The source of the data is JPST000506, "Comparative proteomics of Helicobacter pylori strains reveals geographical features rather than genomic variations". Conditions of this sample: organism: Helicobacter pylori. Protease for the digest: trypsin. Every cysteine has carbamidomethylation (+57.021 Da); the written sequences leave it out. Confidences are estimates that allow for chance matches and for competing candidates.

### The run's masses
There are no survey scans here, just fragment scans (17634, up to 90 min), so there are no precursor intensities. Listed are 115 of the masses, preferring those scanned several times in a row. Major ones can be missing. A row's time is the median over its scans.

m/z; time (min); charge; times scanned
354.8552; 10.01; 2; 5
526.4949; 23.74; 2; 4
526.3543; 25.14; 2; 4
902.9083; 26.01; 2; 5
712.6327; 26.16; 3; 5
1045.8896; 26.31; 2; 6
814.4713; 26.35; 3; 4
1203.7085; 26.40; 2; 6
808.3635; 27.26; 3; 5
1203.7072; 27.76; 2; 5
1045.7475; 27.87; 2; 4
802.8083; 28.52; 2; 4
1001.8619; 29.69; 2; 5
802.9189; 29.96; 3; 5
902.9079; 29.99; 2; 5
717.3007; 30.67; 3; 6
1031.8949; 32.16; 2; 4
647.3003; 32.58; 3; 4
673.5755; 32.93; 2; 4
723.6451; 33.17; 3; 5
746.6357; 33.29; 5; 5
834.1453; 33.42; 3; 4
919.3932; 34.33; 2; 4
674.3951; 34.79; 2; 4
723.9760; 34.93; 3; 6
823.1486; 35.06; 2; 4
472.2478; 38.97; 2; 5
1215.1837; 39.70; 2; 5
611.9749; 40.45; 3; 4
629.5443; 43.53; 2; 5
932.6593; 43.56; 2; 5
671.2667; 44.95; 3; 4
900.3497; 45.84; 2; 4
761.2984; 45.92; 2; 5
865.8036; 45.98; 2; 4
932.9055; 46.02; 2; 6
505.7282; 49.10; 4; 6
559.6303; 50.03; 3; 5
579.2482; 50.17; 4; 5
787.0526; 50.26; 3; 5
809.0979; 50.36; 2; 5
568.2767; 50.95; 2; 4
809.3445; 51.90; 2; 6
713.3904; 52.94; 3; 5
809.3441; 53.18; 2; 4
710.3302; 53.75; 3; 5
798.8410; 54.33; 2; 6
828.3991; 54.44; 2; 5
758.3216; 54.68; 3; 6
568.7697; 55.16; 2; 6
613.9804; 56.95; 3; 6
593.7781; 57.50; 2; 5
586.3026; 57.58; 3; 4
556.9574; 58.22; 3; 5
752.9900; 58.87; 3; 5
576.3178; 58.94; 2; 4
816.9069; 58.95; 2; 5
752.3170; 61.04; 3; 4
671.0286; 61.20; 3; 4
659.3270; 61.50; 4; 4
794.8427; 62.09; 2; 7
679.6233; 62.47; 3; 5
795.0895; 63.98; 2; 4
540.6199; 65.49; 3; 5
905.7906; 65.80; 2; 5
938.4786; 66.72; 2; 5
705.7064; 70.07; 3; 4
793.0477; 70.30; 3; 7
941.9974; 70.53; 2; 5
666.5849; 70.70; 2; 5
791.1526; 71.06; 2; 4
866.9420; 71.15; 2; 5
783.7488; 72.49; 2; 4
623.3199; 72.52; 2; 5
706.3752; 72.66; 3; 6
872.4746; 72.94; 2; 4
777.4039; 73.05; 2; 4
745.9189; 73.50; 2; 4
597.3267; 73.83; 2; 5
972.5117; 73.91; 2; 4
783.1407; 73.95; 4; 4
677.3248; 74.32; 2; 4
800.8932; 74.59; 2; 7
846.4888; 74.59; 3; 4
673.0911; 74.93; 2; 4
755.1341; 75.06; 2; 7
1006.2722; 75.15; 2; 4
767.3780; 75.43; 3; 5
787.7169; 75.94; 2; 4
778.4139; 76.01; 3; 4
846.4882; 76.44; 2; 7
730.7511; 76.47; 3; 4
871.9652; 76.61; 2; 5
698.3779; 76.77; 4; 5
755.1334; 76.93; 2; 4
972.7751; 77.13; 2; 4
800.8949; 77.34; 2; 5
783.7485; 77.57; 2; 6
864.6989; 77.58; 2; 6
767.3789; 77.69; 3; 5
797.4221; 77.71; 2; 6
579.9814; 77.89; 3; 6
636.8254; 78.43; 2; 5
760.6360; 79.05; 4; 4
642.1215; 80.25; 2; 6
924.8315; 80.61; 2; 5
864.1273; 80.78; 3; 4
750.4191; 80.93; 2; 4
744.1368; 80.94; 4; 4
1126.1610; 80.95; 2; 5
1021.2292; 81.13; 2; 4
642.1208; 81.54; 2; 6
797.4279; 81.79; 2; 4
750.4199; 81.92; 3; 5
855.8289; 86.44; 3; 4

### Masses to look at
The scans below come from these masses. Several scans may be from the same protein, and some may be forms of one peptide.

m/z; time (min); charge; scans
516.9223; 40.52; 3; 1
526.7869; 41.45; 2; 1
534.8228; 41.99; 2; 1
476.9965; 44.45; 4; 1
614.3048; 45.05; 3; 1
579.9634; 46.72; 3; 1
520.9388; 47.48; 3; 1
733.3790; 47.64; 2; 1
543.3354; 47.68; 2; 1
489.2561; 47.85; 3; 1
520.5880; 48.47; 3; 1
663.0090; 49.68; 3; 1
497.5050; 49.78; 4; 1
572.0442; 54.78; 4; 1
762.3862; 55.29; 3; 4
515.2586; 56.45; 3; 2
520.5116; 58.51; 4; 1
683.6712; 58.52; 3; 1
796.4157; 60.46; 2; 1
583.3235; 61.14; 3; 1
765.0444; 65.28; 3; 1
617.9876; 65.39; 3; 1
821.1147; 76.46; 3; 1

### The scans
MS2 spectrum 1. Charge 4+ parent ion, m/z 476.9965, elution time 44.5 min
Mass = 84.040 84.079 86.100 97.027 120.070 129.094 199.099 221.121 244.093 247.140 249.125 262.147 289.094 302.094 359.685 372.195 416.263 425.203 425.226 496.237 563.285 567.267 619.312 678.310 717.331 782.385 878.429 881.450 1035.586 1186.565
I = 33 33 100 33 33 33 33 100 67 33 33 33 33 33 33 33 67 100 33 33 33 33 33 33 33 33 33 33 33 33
Assignments:
- y3, 425.203
- y4, 496.237
- y5, 567.267
- y6-NH3, 678.310
- y8, 881.450
What it could be: {"AKYDANITFVSQAAYDK": "probable"}
Source protein: Urease subunit beta (ureB, P69996)

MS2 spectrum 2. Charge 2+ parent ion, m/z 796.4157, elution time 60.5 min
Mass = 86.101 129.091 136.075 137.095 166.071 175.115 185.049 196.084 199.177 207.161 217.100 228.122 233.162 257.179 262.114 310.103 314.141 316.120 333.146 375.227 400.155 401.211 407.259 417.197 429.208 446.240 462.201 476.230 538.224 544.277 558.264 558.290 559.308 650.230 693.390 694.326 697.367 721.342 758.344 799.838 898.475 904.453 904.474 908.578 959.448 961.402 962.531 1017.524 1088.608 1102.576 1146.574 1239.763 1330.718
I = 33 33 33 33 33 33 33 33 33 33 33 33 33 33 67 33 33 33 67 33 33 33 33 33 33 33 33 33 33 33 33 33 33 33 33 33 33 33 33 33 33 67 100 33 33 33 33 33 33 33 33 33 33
Assignments:
- b2, 262.114
- y8, 904.453
- b4-NH3, 429.208
- b4, 446.240
- y4, 476.230
- b5-NH3, 558.264
- y9, 1017.524
- y10, 1146.574
- y12, 1330.718
What it could be: {"FNAIEIPMSLEEAK": "probable"}
Source protein: Tellurite resistance TerB family protein (BB468_01560, A0AB36S2M9)

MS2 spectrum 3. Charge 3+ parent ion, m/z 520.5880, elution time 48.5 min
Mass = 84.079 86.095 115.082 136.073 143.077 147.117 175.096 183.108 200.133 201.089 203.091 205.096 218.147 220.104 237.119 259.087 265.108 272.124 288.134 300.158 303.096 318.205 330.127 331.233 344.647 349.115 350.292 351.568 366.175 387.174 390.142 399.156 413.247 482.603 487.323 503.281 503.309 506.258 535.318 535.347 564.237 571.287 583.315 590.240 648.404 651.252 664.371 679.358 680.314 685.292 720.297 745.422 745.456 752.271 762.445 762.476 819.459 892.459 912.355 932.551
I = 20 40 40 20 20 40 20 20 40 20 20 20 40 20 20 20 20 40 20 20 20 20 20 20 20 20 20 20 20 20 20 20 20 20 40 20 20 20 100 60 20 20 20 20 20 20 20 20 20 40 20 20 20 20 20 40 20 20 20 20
Assignments:
- y5, 535.318
- imm L/I, 86.095
- y2, 218.147
- b3, 272.124
- imm Y, 136.073
- int(AEE), 330.127
- y3, 331.233
- int(SM(+15.99)N), 349.115
- b5, 564.237
- y10-H2O^2, 571.287
- y6, 648.404
- b6, 651.252
- y7-NH3, 745.422
- y7, 762.445
- y8-NH3, 892.459
- b8, 912.355
What it could be: {"AAEEYSM(+15.99)NLGFLAK": "confident"}
Source protein: Urease subunit beta (ureB, P69996)

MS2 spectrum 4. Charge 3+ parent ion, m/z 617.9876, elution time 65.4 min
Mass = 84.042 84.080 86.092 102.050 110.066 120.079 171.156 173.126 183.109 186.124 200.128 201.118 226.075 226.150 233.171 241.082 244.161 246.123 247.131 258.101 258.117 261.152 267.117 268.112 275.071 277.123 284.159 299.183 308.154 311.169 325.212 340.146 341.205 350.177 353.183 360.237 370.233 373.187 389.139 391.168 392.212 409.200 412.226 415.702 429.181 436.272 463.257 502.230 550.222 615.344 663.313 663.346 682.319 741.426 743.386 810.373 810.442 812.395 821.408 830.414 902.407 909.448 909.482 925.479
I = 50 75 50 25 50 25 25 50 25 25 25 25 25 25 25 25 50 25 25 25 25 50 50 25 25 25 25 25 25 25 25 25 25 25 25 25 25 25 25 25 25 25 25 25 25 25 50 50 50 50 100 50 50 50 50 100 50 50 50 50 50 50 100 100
Assignments:
- y5, 663.313
- y6, 810.373
- b9-H2O, 925.479
- imm K-NH3, 84.080
- b4, 502.230
- y4, 550.222
- b7, 743.386
- b8-H2O, 812.395
- b8, 830.414
- y7, 909.448
- imm F, 120.079
What it could be: {"MQEIIGASLVFLCNEK": "probable"}
Source protein: Adenosine deaminase (HP_0267, O25046)

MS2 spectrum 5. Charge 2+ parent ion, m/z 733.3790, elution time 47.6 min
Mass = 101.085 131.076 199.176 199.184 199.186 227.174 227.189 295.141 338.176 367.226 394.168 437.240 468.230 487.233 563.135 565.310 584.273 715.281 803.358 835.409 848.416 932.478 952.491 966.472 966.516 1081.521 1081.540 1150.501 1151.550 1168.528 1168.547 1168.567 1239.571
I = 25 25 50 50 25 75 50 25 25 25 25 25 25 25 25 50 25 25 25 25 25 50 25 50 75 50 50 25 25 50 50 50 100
Assignments:
- y10, 1239.571
- b2, 227.174
- a2, 199.184
- y4, 565.310
- y7, 966.472
- y8, 1081.521
- y9, 1168.547
- y2, 338.176
- y6-NH3, 848.416
What it could be: {"LLASDTNWQVYR": "confident"}
Source protein: Acetone carboxylase gamma subunit (acxC, A0AAD1G3V5)

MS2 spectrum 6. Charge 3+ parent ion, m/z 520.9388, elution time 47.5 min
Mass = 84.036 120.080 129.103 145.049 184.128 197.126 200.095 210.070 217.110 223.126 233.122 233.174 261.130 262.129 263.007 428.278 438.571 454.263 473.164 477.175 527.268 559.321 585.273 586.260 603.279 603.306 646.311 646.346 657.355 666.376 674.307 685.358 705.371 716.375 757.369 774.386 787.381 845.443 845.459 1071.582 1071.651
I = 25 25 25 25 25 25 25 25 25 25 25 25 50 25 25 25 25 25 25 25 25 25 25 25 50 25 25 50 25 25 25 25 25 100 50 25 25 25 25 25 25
Assignments:
- b6, 716.375
- b5, 603.279
- y6, 646.346
- y7-NH3, 757.369
- y1-H2O, 129.103
- y4-H2O, 454.263
- b4-NH3, 473.164
- y5, 559.321
- b5-H2O, 585.273
- b5-NH3, 586.260
- y12-H2O^2, 657.355
- y12^2, 666.376
- y7, 774.386
- y8, 845.443
What it could be: {"NDPYLLAQSSPLDK": "probable"}
Source protein: Tellurite resistance TerB family protein (BB468_01560, A0AB36S2M9)

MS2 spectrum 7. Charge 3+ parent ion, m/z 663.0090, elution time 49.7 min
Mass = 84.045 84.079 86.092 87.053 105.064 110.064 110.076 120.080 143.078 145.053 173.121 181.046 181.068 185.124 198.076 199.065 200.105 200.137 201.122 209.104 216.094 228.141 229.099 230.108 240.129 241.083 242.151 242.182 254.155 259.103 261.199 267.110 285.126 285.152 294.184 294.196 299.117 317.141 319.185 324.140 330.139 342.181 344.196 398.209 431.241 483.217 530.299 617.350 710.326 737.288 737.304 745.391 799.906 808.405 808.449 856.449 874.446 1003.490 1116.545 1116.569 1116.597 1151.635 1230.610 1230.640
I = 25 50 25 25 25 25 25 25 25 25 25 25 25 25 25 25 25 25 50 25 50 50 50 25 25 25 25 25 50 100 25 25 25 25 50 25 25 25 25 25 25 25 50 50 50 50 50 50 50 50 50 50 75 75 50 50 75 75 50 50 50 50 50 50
Assignments:
- b3, 259.103
- y14-NH3^2, 799.906
- y14^2, 808.405
- y7, 874.446
- y8, 1003.490
- imm K-NH3, 84.079
- y2, 294.184
- y3, 431.241
- y4, 530.299
- y5, 617.350
- y6, 745.391
- y15-NH3^2, 856.449
- y9, 1116.569
- y10, 1230.610
- imm E-H2O, 84.045
- imm F, 120.080
What it could be: {"SGNLASLNNLEEQSVHFK": "confident"}
Source protein: Hemolysin (F7218_05725, A0A1Q2RUL0)

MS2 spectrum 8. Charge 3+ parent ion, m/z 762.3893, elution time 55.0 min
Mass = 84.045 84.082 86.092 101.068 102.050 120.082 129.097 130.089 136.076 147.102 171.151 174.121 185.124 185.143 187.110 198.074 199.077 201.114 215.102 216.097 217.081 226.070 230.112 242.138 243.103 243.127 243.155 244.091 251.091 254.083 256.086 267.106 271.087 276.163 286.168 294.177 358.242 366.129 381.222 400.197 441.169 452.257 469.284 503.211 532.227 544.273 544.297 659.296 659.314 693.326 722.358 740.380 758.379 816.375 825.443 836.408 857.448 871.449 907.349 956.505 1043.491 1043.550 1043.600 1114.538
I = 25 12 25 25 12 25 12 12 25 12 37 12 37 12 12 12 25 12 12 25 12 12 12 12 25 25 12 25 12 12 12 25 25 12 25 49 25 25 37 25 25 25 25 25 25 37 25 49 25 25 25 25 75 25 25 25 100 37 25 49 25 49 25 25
Assignments:
- y7, 857.448
- b8, 758.379
- y2, 294.177
- y5, 659.296
- y8, 956.505
- y9, 1043.550
- y4, 544.273
- b9, 871.449
- imm E-H2O, 84.045
- imm F, 120.082
- imm Y, 136.076
- int(DYS), 366.129
- b5-NH3, 452.257
- b5, 469.284
- b11, 1114.538
- imm K-NH3, 84.082
What it could be: {"ALVGQDSSLENQSVVVDYSFK": "confident"}
Source protein: DNA-directed RNA polymerase subunit alpha (rpoA, P56001)

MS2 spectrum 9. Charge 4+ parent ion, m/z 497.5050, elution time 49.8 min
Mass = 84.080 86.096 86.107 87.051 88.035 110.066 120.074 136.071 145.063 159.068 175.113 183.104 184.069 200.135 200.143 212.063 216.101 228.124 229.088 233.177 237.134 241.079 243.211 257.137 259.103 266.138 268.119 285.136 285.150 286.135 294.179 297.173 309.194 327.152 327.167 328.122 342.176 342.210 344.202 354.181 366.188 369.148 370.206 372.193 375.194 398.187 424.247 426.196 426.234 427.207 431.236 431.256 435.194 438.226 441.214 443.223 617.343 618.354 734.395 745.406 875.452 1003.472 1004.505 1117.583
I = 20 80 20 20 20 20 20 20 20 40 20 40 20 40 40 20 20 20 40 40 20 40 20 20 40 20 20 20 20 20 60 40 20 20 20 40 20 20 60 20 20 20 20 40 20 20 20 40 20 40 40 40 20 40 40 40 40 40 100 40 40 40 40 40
The same neutral mass as scan 7, at another charge and at about the same time. The peaks in common include scan 7's b3, y2, y3, y5, y6 and y8.
Assignments:
- imm L/I, 86.096
- y2, 294.179
- b3, 259.103
- b4, 372.193
- b5-NH3, 426.196
- y3, 431.236
- b5, 443.223
- y5, 617.343
- y6, 745.406
- y8, 1003.472
- imm K-NH3, 84.080
- b2, 145.063
- int(LNN), 342.176
- b4-H2O, 354.181
What it could be: {"SGNLASLNNLEEQSVHFK": "confident"}
Source protein: Hemolysin (F7218_05725, A0A1Q2RUL0)

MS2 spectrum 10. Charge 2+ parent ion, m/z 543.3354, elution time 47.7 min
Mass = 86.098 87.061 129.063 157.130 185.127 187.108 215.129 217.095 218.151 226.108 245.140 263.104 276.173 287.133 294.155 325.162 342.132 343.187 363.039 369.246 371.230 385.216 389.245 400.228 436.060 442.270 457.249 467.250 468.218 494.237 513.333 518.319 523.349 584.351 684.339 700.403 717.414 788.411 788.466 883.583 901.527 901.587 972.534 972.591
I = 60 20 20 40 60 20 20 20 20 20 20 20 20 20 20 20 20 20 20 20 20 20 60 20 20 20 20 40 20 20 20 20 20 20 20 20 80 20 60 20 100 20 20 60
Assignments:
- y8, 901.527
- y6, 717.414
- imm L/I, 86.098
- b2, 185.127
- y3, 389.245
- y7, 788.466
- y9, 972.591
- b4, 369.246
- y3-H2O, 371.230
- y8-H2O^2, 442.270
- b6, 584.351
- y6-NH3, 700.403
What it could be: {"IALASQLLEK": "unlikely", "IALASQILEK": "unlikely", "IAIASQLLEK": "unlikely"}
Source protein: a variant or close relative of Tellurite resistance TerB family protein (BB468_01560, A0AB36S2M9)

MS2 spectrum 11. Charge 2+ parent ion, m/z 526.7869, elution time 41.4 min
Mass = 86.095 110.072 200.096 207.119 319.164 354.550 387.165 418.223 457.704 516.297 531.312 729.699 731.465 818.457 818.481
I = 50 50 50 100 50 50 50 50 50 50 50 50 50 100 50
Assignments:
- y8, 818.457
- imm L/I, 86.095
- y3, 319.164
- y4, 418.223
- y5, 531.312
What it could be: {"SFSTVLVGDK": "probable"}
Source protein: Phosphate acyltransferase (plsX, O24993)

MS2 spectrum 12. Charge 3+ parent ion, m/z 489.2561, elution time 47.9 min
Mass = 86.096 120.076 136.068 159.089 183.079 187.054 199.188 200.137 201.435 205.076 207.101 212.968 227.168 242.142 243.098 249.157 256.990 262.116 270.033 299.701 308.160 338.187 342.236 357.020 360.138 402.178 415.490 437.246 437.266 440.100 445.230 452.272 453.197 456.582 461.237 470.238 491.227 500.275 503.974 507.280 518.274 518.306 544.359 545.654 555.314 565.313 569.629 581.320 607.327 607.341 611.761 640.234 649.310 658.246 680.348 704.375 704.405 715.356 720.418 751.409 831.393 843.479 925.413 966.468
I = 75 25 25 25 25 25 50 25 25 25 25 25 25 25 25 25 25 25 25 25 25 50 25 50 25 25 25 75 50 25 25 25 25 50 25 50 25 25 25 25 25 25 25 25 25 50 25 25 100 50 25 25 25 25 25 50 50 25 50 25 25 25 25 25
Assignments:
- imm L/I, 86.096
- y3, 437.246
- y2, 338.187
- y4, 565.313
- imm W, 159.089
- b5, 500.275
- b7, 715.356
- y7, 966.468
What it could be: {"LLASDTNWQVYR": "probable"}
Source protein: Acetone carboxylase gamma subunit (acxC, A0AAD1G3V5)

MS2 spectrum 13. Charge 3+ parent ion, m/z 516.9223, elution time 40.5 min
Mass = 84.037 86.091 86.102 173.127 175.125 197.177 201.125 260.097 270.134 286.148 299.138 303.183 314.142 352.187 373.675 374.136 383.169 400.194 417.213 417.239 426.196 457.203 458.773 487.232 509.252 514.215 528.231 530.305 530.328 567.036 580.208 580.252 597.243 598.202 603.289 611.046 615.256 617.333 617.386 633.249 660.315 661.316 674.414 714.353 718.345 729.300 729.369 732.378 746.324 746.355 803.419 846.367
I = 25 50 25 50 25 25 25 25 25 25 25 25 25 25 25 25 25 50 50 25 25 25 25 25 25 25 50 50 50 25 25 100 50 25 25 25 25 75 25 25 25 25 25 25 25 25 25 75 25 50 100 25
Assignments:
- y5, 617.333
- y3-NH3, 400.194
- y3, 417.213
- b5-H2O, 528.231
- y4, 530.305
- b7, 746.355
- y2-NH3, 286.148
- y2, 303.183
- b6-H2O, 615.256
- y6-H2O, 714.353
What it could be: {"MQNATSLADSLNQR": "probable"}
Source protein: Hemolysin (F7218_05725, A0A1Q2RUL0)

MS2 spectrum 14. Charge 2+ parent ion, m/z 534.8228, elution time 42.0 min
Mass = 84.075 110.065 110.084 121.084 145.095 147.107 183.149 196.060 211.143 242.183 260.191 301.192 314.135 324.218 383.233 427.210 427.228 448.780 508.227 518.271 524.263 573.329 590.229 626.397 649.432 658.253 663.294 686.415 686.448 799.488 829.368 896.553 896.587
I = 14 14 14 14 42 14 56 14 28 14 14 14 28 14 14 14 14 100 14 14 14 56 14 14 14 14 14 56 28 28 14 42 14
Assignments:
- y8^2, 448.780
- y5, 573.329
- y6, 686.415
- y8, 896.553
- int(PSE), 314.135
- b4, 383.233
What it could be: {"TAPLIPSEIK": "probable"}
Source protein: DNA-directed RNA polymerase subunit alpha (rpoA, P56001)

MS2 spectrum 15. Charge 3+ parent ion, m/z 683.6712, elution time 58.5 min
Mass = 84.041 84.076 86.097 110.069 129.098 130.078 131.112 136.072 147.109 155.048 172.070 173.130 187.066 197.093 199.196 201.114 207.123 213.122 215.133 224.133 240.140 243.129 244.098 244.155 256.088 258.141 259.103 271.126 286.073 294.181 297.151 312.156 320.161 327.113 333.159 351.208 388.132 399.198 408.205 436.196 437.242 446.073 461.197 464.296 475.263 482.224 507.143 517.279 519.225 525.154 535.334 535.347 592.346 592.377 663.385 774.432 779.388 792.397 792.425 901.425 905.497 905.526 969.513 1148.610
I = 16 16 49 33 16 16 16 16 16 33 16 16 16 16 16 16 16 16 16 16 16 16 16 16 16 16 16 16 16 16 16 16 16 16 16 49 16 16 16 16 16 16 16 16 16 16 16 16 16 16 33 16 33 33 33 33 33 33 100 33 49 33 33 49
Assignments:
- y8, 792.425
- imm L/I, 86.097
- y3, 351.208
- y9, 905.497
- y11, 1148.610
- y5, 535.334
- y6, 592.346
- y7, 663.385
- b2, 172.070
- y4-NH3^2, 224.133
- y2, 294.181
- y10^2, 517.279
What it could be: {"GNASNDASLADQIEAGAIGFK": "confident"}
Source protein: Urease subunit beta (ureB, P69996)

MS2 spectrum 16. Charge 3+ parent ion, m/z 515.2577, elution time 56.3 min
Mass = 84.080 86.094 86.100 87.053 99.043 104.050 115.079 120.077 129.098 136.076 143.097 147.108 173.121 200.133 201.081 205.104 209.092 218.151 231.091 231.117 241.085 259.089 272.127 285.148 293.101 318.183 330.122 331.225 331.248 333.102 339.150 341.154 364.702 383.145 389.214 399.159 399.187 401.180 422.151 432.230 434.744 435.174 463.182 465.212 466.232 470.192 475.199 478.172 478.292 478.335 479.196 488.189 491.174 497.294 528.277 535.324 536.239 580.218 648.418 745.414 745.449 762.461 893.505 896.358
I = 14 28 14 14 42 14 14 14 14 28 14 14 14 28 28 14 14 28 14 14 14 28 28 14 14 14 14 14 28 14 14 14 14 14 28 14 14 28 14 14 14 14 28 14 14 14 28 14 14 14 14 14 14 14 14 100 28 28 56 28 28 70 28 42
Against scan 3, this peptide measures about 15.99 Da lighter. The peaks in common include scan 3's b3, y2, y5, y6 and y7. Moved by the same mass: scan 3's b8 to 896.358.
Assignments:
- y5, 535.324
- y7, 762.461
- y6, 648.418
- b8, 896.358
- imm Y, 136.076
- y2, 218.151
- b3, 272.127
- y8, 893.505
- imm L/I, 86.100
- int(LGF), 318.183
- int(NLGF), 432.230
What it could be: {"AAEEYSMNLGFLAK": "probable"}
Source protein: Urease subunit beta (ureB, P69996)

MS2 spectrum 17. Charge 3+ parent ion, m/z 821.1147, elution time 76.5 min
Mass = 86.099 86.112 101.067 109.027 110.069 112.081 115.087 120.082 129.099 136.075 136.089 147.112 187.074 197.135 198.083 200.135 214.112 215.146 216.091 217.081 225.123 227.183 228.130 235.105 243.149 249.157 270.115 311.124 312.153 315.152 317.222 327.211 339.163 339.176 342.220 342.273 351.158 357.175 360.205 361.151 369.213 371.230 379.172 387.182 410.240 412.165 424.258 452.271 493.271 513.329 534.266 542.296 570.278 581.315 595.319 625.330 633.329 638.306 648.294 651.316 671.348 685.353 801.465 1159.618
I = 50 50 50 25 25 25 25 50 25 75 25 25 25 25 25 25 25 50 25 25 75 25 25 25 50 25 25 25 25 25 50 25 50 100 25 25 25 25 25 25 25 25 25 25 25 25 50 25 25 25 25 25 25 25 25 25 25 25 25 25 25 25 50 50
Assignments: no assignments
What it could be: unknown

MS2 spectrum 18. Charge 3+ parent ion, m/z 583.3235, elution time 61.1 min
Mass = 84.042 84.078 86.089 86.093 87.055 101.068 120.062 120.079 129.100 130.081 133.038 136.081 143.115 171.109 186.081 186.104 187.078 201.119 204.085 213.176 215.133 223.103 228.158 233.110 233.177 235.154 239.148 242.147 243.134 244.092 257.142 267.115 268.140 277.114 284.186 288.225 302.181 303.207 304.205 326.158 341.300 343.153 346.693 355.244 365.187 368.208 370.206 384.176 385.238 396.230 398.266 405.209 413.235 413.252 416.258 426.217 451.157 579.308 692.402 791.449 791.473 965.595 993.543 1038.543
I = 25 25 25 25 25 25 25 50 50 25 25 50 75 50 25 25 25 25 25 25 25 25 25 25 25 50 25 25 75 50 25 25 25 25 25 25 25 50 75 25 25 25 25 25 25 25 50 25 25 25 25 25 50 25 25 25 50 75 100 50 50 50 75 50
Assignments:
- y6, 692.402
- a2, 143.115
- y5, 579.308
- y9, 993.543
- imm F, 120.079
- y3, 303.207
- b4, 413.235
- y7, 791.473
- b10-H2O, 1038.543
- y7^2, 396.230
What it could be: {"AVLEITQDSVIFEGVK": "probable"}
Source protein: GMP synthase [glutamine-hydrolyzing] (guaA, A0AAE7TR21)

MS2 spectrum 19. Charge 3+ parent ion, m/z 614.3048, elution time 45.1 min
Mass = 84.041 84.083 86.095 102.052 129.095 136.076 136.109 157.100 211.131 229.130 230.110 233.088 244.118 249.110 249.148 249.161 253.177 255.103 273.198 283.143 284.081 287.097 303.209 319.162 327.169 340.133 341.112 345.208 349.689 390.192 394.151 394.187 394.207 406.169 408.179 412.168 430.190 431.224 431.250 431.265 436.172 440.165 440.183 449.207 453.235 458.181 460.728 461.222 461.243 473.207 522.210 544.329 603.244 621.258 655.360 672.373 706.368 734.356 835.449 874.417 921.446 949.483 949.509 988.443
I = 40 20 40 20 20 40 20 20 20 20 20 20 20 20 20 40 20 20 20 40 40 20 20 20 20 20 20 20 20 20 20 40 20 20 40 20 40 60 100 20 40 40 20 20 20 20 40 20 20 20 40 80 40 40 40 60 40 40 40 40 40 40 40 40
Assignments:
- y5, 544.329
- y6, 672.373
- imm L/I, 86.095
- imm Y, 136.076
- b6-H2O, 603.244
- b6, 621.258
- y6-NH3, 655.360
- y7, 835.449
- y8, 949.483
- b10-H2O, 988.443
- y2-NH3, 229.130
- b4-H2O, 341.112
- b5-H2O, 440.183
- b5, 458.181
What it could be: {"EGDGVYIGTNYQLGQAR": "probable"}
Source protein: Hop family outer membrane protein HopE (hopE, A0A0L0Q522)

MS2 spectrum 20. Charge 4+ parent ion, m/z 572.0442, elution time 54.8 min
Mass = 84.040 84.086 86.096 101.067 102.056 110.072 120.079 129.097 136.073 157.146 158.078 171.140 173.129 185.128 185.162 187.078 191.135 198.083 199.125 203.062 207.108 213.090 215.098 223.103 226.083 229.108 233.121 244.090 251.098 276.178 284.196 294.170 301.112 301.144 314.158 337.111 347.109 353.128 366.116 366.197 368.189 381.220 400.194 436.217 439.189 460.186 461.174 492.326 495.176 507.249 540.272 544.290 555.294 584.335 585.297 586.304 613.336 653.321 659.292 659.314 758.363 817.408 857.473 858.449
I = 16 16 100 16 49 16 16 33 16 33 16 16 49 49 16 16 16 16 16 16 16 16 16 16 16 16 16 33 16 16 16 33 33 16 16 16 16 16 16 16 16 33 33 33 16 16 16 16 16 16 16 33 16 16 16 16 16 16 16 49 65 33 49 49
Assignments:
- imm L/I, 86.096
- b8, 758.363
- imm E, 102.056
- b2, 185.128
- y5, 659.314
- int(GQD), 301.112
- y3, 381.220
- imm F, 120.079
- imm Y, 136.073
- b3, 284.196
- y10^2, 586.304
- b7-H2O, 653.321
What it could be: {"ALVGQDSSLENQSVVVDYSFK": "probable"}
Source protein: DNA-directed RNA polymerase subunit alpha (rpoA, P56001)

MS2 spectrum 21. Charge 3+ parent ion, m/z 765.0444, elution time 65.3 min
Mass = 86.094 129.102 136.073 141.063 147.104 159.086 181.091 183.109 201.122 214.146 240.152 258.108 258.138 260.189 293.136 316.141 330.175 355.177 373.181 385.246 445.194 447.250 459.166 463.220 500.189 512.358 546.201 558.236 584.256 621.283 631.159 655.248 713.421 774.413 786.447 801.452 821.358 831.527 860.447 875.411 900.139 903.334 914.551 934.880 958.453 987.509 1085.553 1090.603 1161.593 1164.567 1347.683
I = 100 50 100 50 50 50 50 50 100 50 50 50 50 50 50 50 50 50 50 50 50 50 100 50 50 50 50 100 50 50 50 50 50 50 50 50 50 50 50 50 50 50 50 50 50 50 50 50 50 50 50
Assignments:
- imm L/I, 86.094
- a2, 201.122
- b4, 459.166
- b5, 558.236
- y1-H2O, 129.102
- y7, 860.447
- y10, 1161.593
What it could be: {"DIDDVIITSCATESNNWVLK": "possible"}
Source protein: Cysteine desulfurase IscS (nifS, A0A2T6V6K8), if the peptide is right

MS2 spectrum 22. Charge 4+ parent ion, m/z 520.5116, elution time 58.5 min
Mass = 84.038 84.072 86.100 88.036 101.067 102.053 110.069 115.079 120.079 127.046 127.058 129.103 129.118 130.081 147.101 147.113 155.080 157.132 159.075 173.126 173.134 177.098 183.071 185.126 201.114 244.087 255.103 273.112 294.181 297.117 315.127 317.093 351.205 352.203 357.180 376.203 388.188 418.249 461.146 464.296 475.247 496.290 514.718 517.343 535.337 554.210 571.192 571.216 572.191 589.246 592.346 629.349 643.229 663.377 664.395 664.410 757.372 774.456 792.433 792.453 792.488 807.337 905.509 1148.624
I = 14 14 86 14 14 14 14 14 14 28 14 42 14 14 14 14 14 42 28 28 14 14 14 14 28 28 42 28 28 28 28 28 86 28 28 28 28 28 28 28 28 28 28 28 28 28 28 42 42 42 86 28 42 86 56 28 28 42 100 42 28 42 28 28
Assignments:
- y8, 792.433
- y3, 351.205
- y6, 592.346
- y7, 663.377
- y1-H2O, 129.103
- b6-H2O, 571.216
- b6-NH3, 572.191
- b7-NH3, 643.229
- y2, 294.181
- int(DQI), 357.180
- y9, 905.509
- imm F, 120.079
- y1, 147.113
What it could be: {"GNTSNDASLADQIEAGAIGFK": "probable"}
Source protein: a variant or close relative of Urease subunit beta (ureB, P69996)

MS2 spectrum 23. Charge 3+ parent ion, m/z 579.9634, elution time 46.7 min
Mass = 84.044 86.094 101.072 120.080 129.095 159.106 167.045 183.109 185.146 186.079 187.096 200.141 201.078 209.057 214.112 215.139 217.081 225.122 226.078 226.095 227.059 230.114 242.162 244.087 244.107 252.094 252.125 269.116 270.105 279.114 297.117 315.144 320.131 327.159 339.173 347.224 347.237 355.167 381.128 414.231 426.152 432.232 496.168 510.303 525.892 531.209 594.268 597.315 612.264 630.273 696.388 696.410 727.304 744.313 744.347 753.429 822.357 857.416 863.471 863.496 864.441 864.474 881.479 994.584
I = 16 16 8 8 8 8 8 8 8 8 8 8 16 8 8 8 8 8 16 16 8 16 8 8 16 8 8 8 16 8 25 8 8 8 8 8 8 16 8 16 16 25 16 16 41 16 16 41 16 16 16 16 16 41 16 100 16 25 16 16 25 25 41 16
Assignments:
- y7, 753.429
- y5, 597.315
- b7, 744.313
- y8, 881.479
- b3-H2O, 297.117
- y8-H2O^2, 432.232
- b8, 857.416
- y8-NH3, 864.441
- imm E-H2O, 84.044
- imm L/I, 86.094
- b2-H2O, 226.078
- b5, 531.209
- b6-H2O, 612.264
- b6, 630.273
- y6, 696.388
- y8-H2O, 863.471
- imm Q, 101.072
- int(ES), 217.081
- y3, 347.224
What it could be: {"ENAESVNLQGVSYSLK": "confident"}
Source protein: Hemolysin (F7218_05725, A0A1Q2RUL0)

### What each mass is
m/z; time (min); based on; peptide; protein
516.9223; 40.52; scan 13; MQNATSLADSLNQR; Hemolysin (A0A1Q2RUL0)
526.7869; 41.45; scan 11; SFSTVLVGDK; plsX
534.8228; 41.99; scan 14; TAPLIPSEIK; rpoA
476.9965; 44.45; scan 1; AKYDANITFVSQAAYDK; ureB
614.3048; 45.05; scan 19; EGDGVYIGTNYQLGQAR; hopE
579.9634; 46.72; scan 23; ENAESVNLQGVSYSLK; Hemolysin (A0A1Q2RUL0)
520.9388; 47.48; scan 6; NDPYLLAQSSPLDK; Tellurite resistance TerB family protein (A0AB36S2M9)
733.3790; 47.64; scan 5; LLASDTNWQVYR; acxC
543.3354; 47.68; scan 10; IALASQLLEK (I or L uncertain); a variant or close relative of Tellurite resistance TerB family protein (A0AB36S2M9)
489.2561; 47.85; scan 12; LLASDTNWQVYR; acxC
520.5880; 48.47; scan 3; AAEEYSM(+15.99)NLGFLAK; ureB
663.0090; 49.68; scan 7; SGNLASLNNLEEQSVHFK; Hemolysin (A0A1Q2RUL0)
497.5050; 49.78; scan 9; SGNLASLNNLEEQSVHFK; Hemolysin (A0A1Q2RUL0)
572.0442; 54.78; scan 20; ALVGQDSSLENQSVVVDYSFK; rpoA
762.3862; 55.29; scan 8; ALVGQDSSLENQSVVVDYSFK; rpoA
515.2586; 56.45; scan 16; AAEEYSMNLGFLAK; ureB
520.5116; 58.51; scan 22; GNTSNDASLADQIEAGAIGFK; a variant or close relative of ureB
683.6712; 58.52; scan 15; GNASNDASLADQIEAGAIGFK; ureB
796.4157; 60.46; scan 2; FNAIEIPMSLEEAK; Tellurite resistance TerB family protein (A0AB36S2M9)
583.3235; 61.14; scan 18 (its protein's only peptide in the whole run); AVLEITQDSVIFEGVK; guaA (rests on one peptide)
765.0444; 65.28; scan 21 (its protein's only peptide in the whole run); DIDDVIITSCATESNNWVLK (uncertain); nifS, if the peptide is right (rests on one peptide)
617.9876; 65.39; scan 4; MQEIIGASLVFLCNEK; HP_0267
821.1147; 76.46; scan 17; not assigned; -

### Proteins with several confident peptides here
- Scans 1, 3, 15, 16 and 22: 4 peptides of Urease subunit beta (ureB, P69996) or of its close relatives.
- Scans 2, 6 and 10: 3 peptides of Tellurite resistance TerB family protein (BB468_01560, A0AB36S2M9) or of its close relatives.
- Scans 7, 9, 13 and 23: 3 peptides of Hemolysin (F7218_05725, A0A1Q2RUL0). These scans cover residues 52-85 and 173-186 of its 433 residues.
- Scans 8, 14 and 20: 2 peptides of DNA-directed RNA polymerase subunit alpha (rpoA, P56001). These scans cover residues 6-15 and 94-114 of its 344 residues.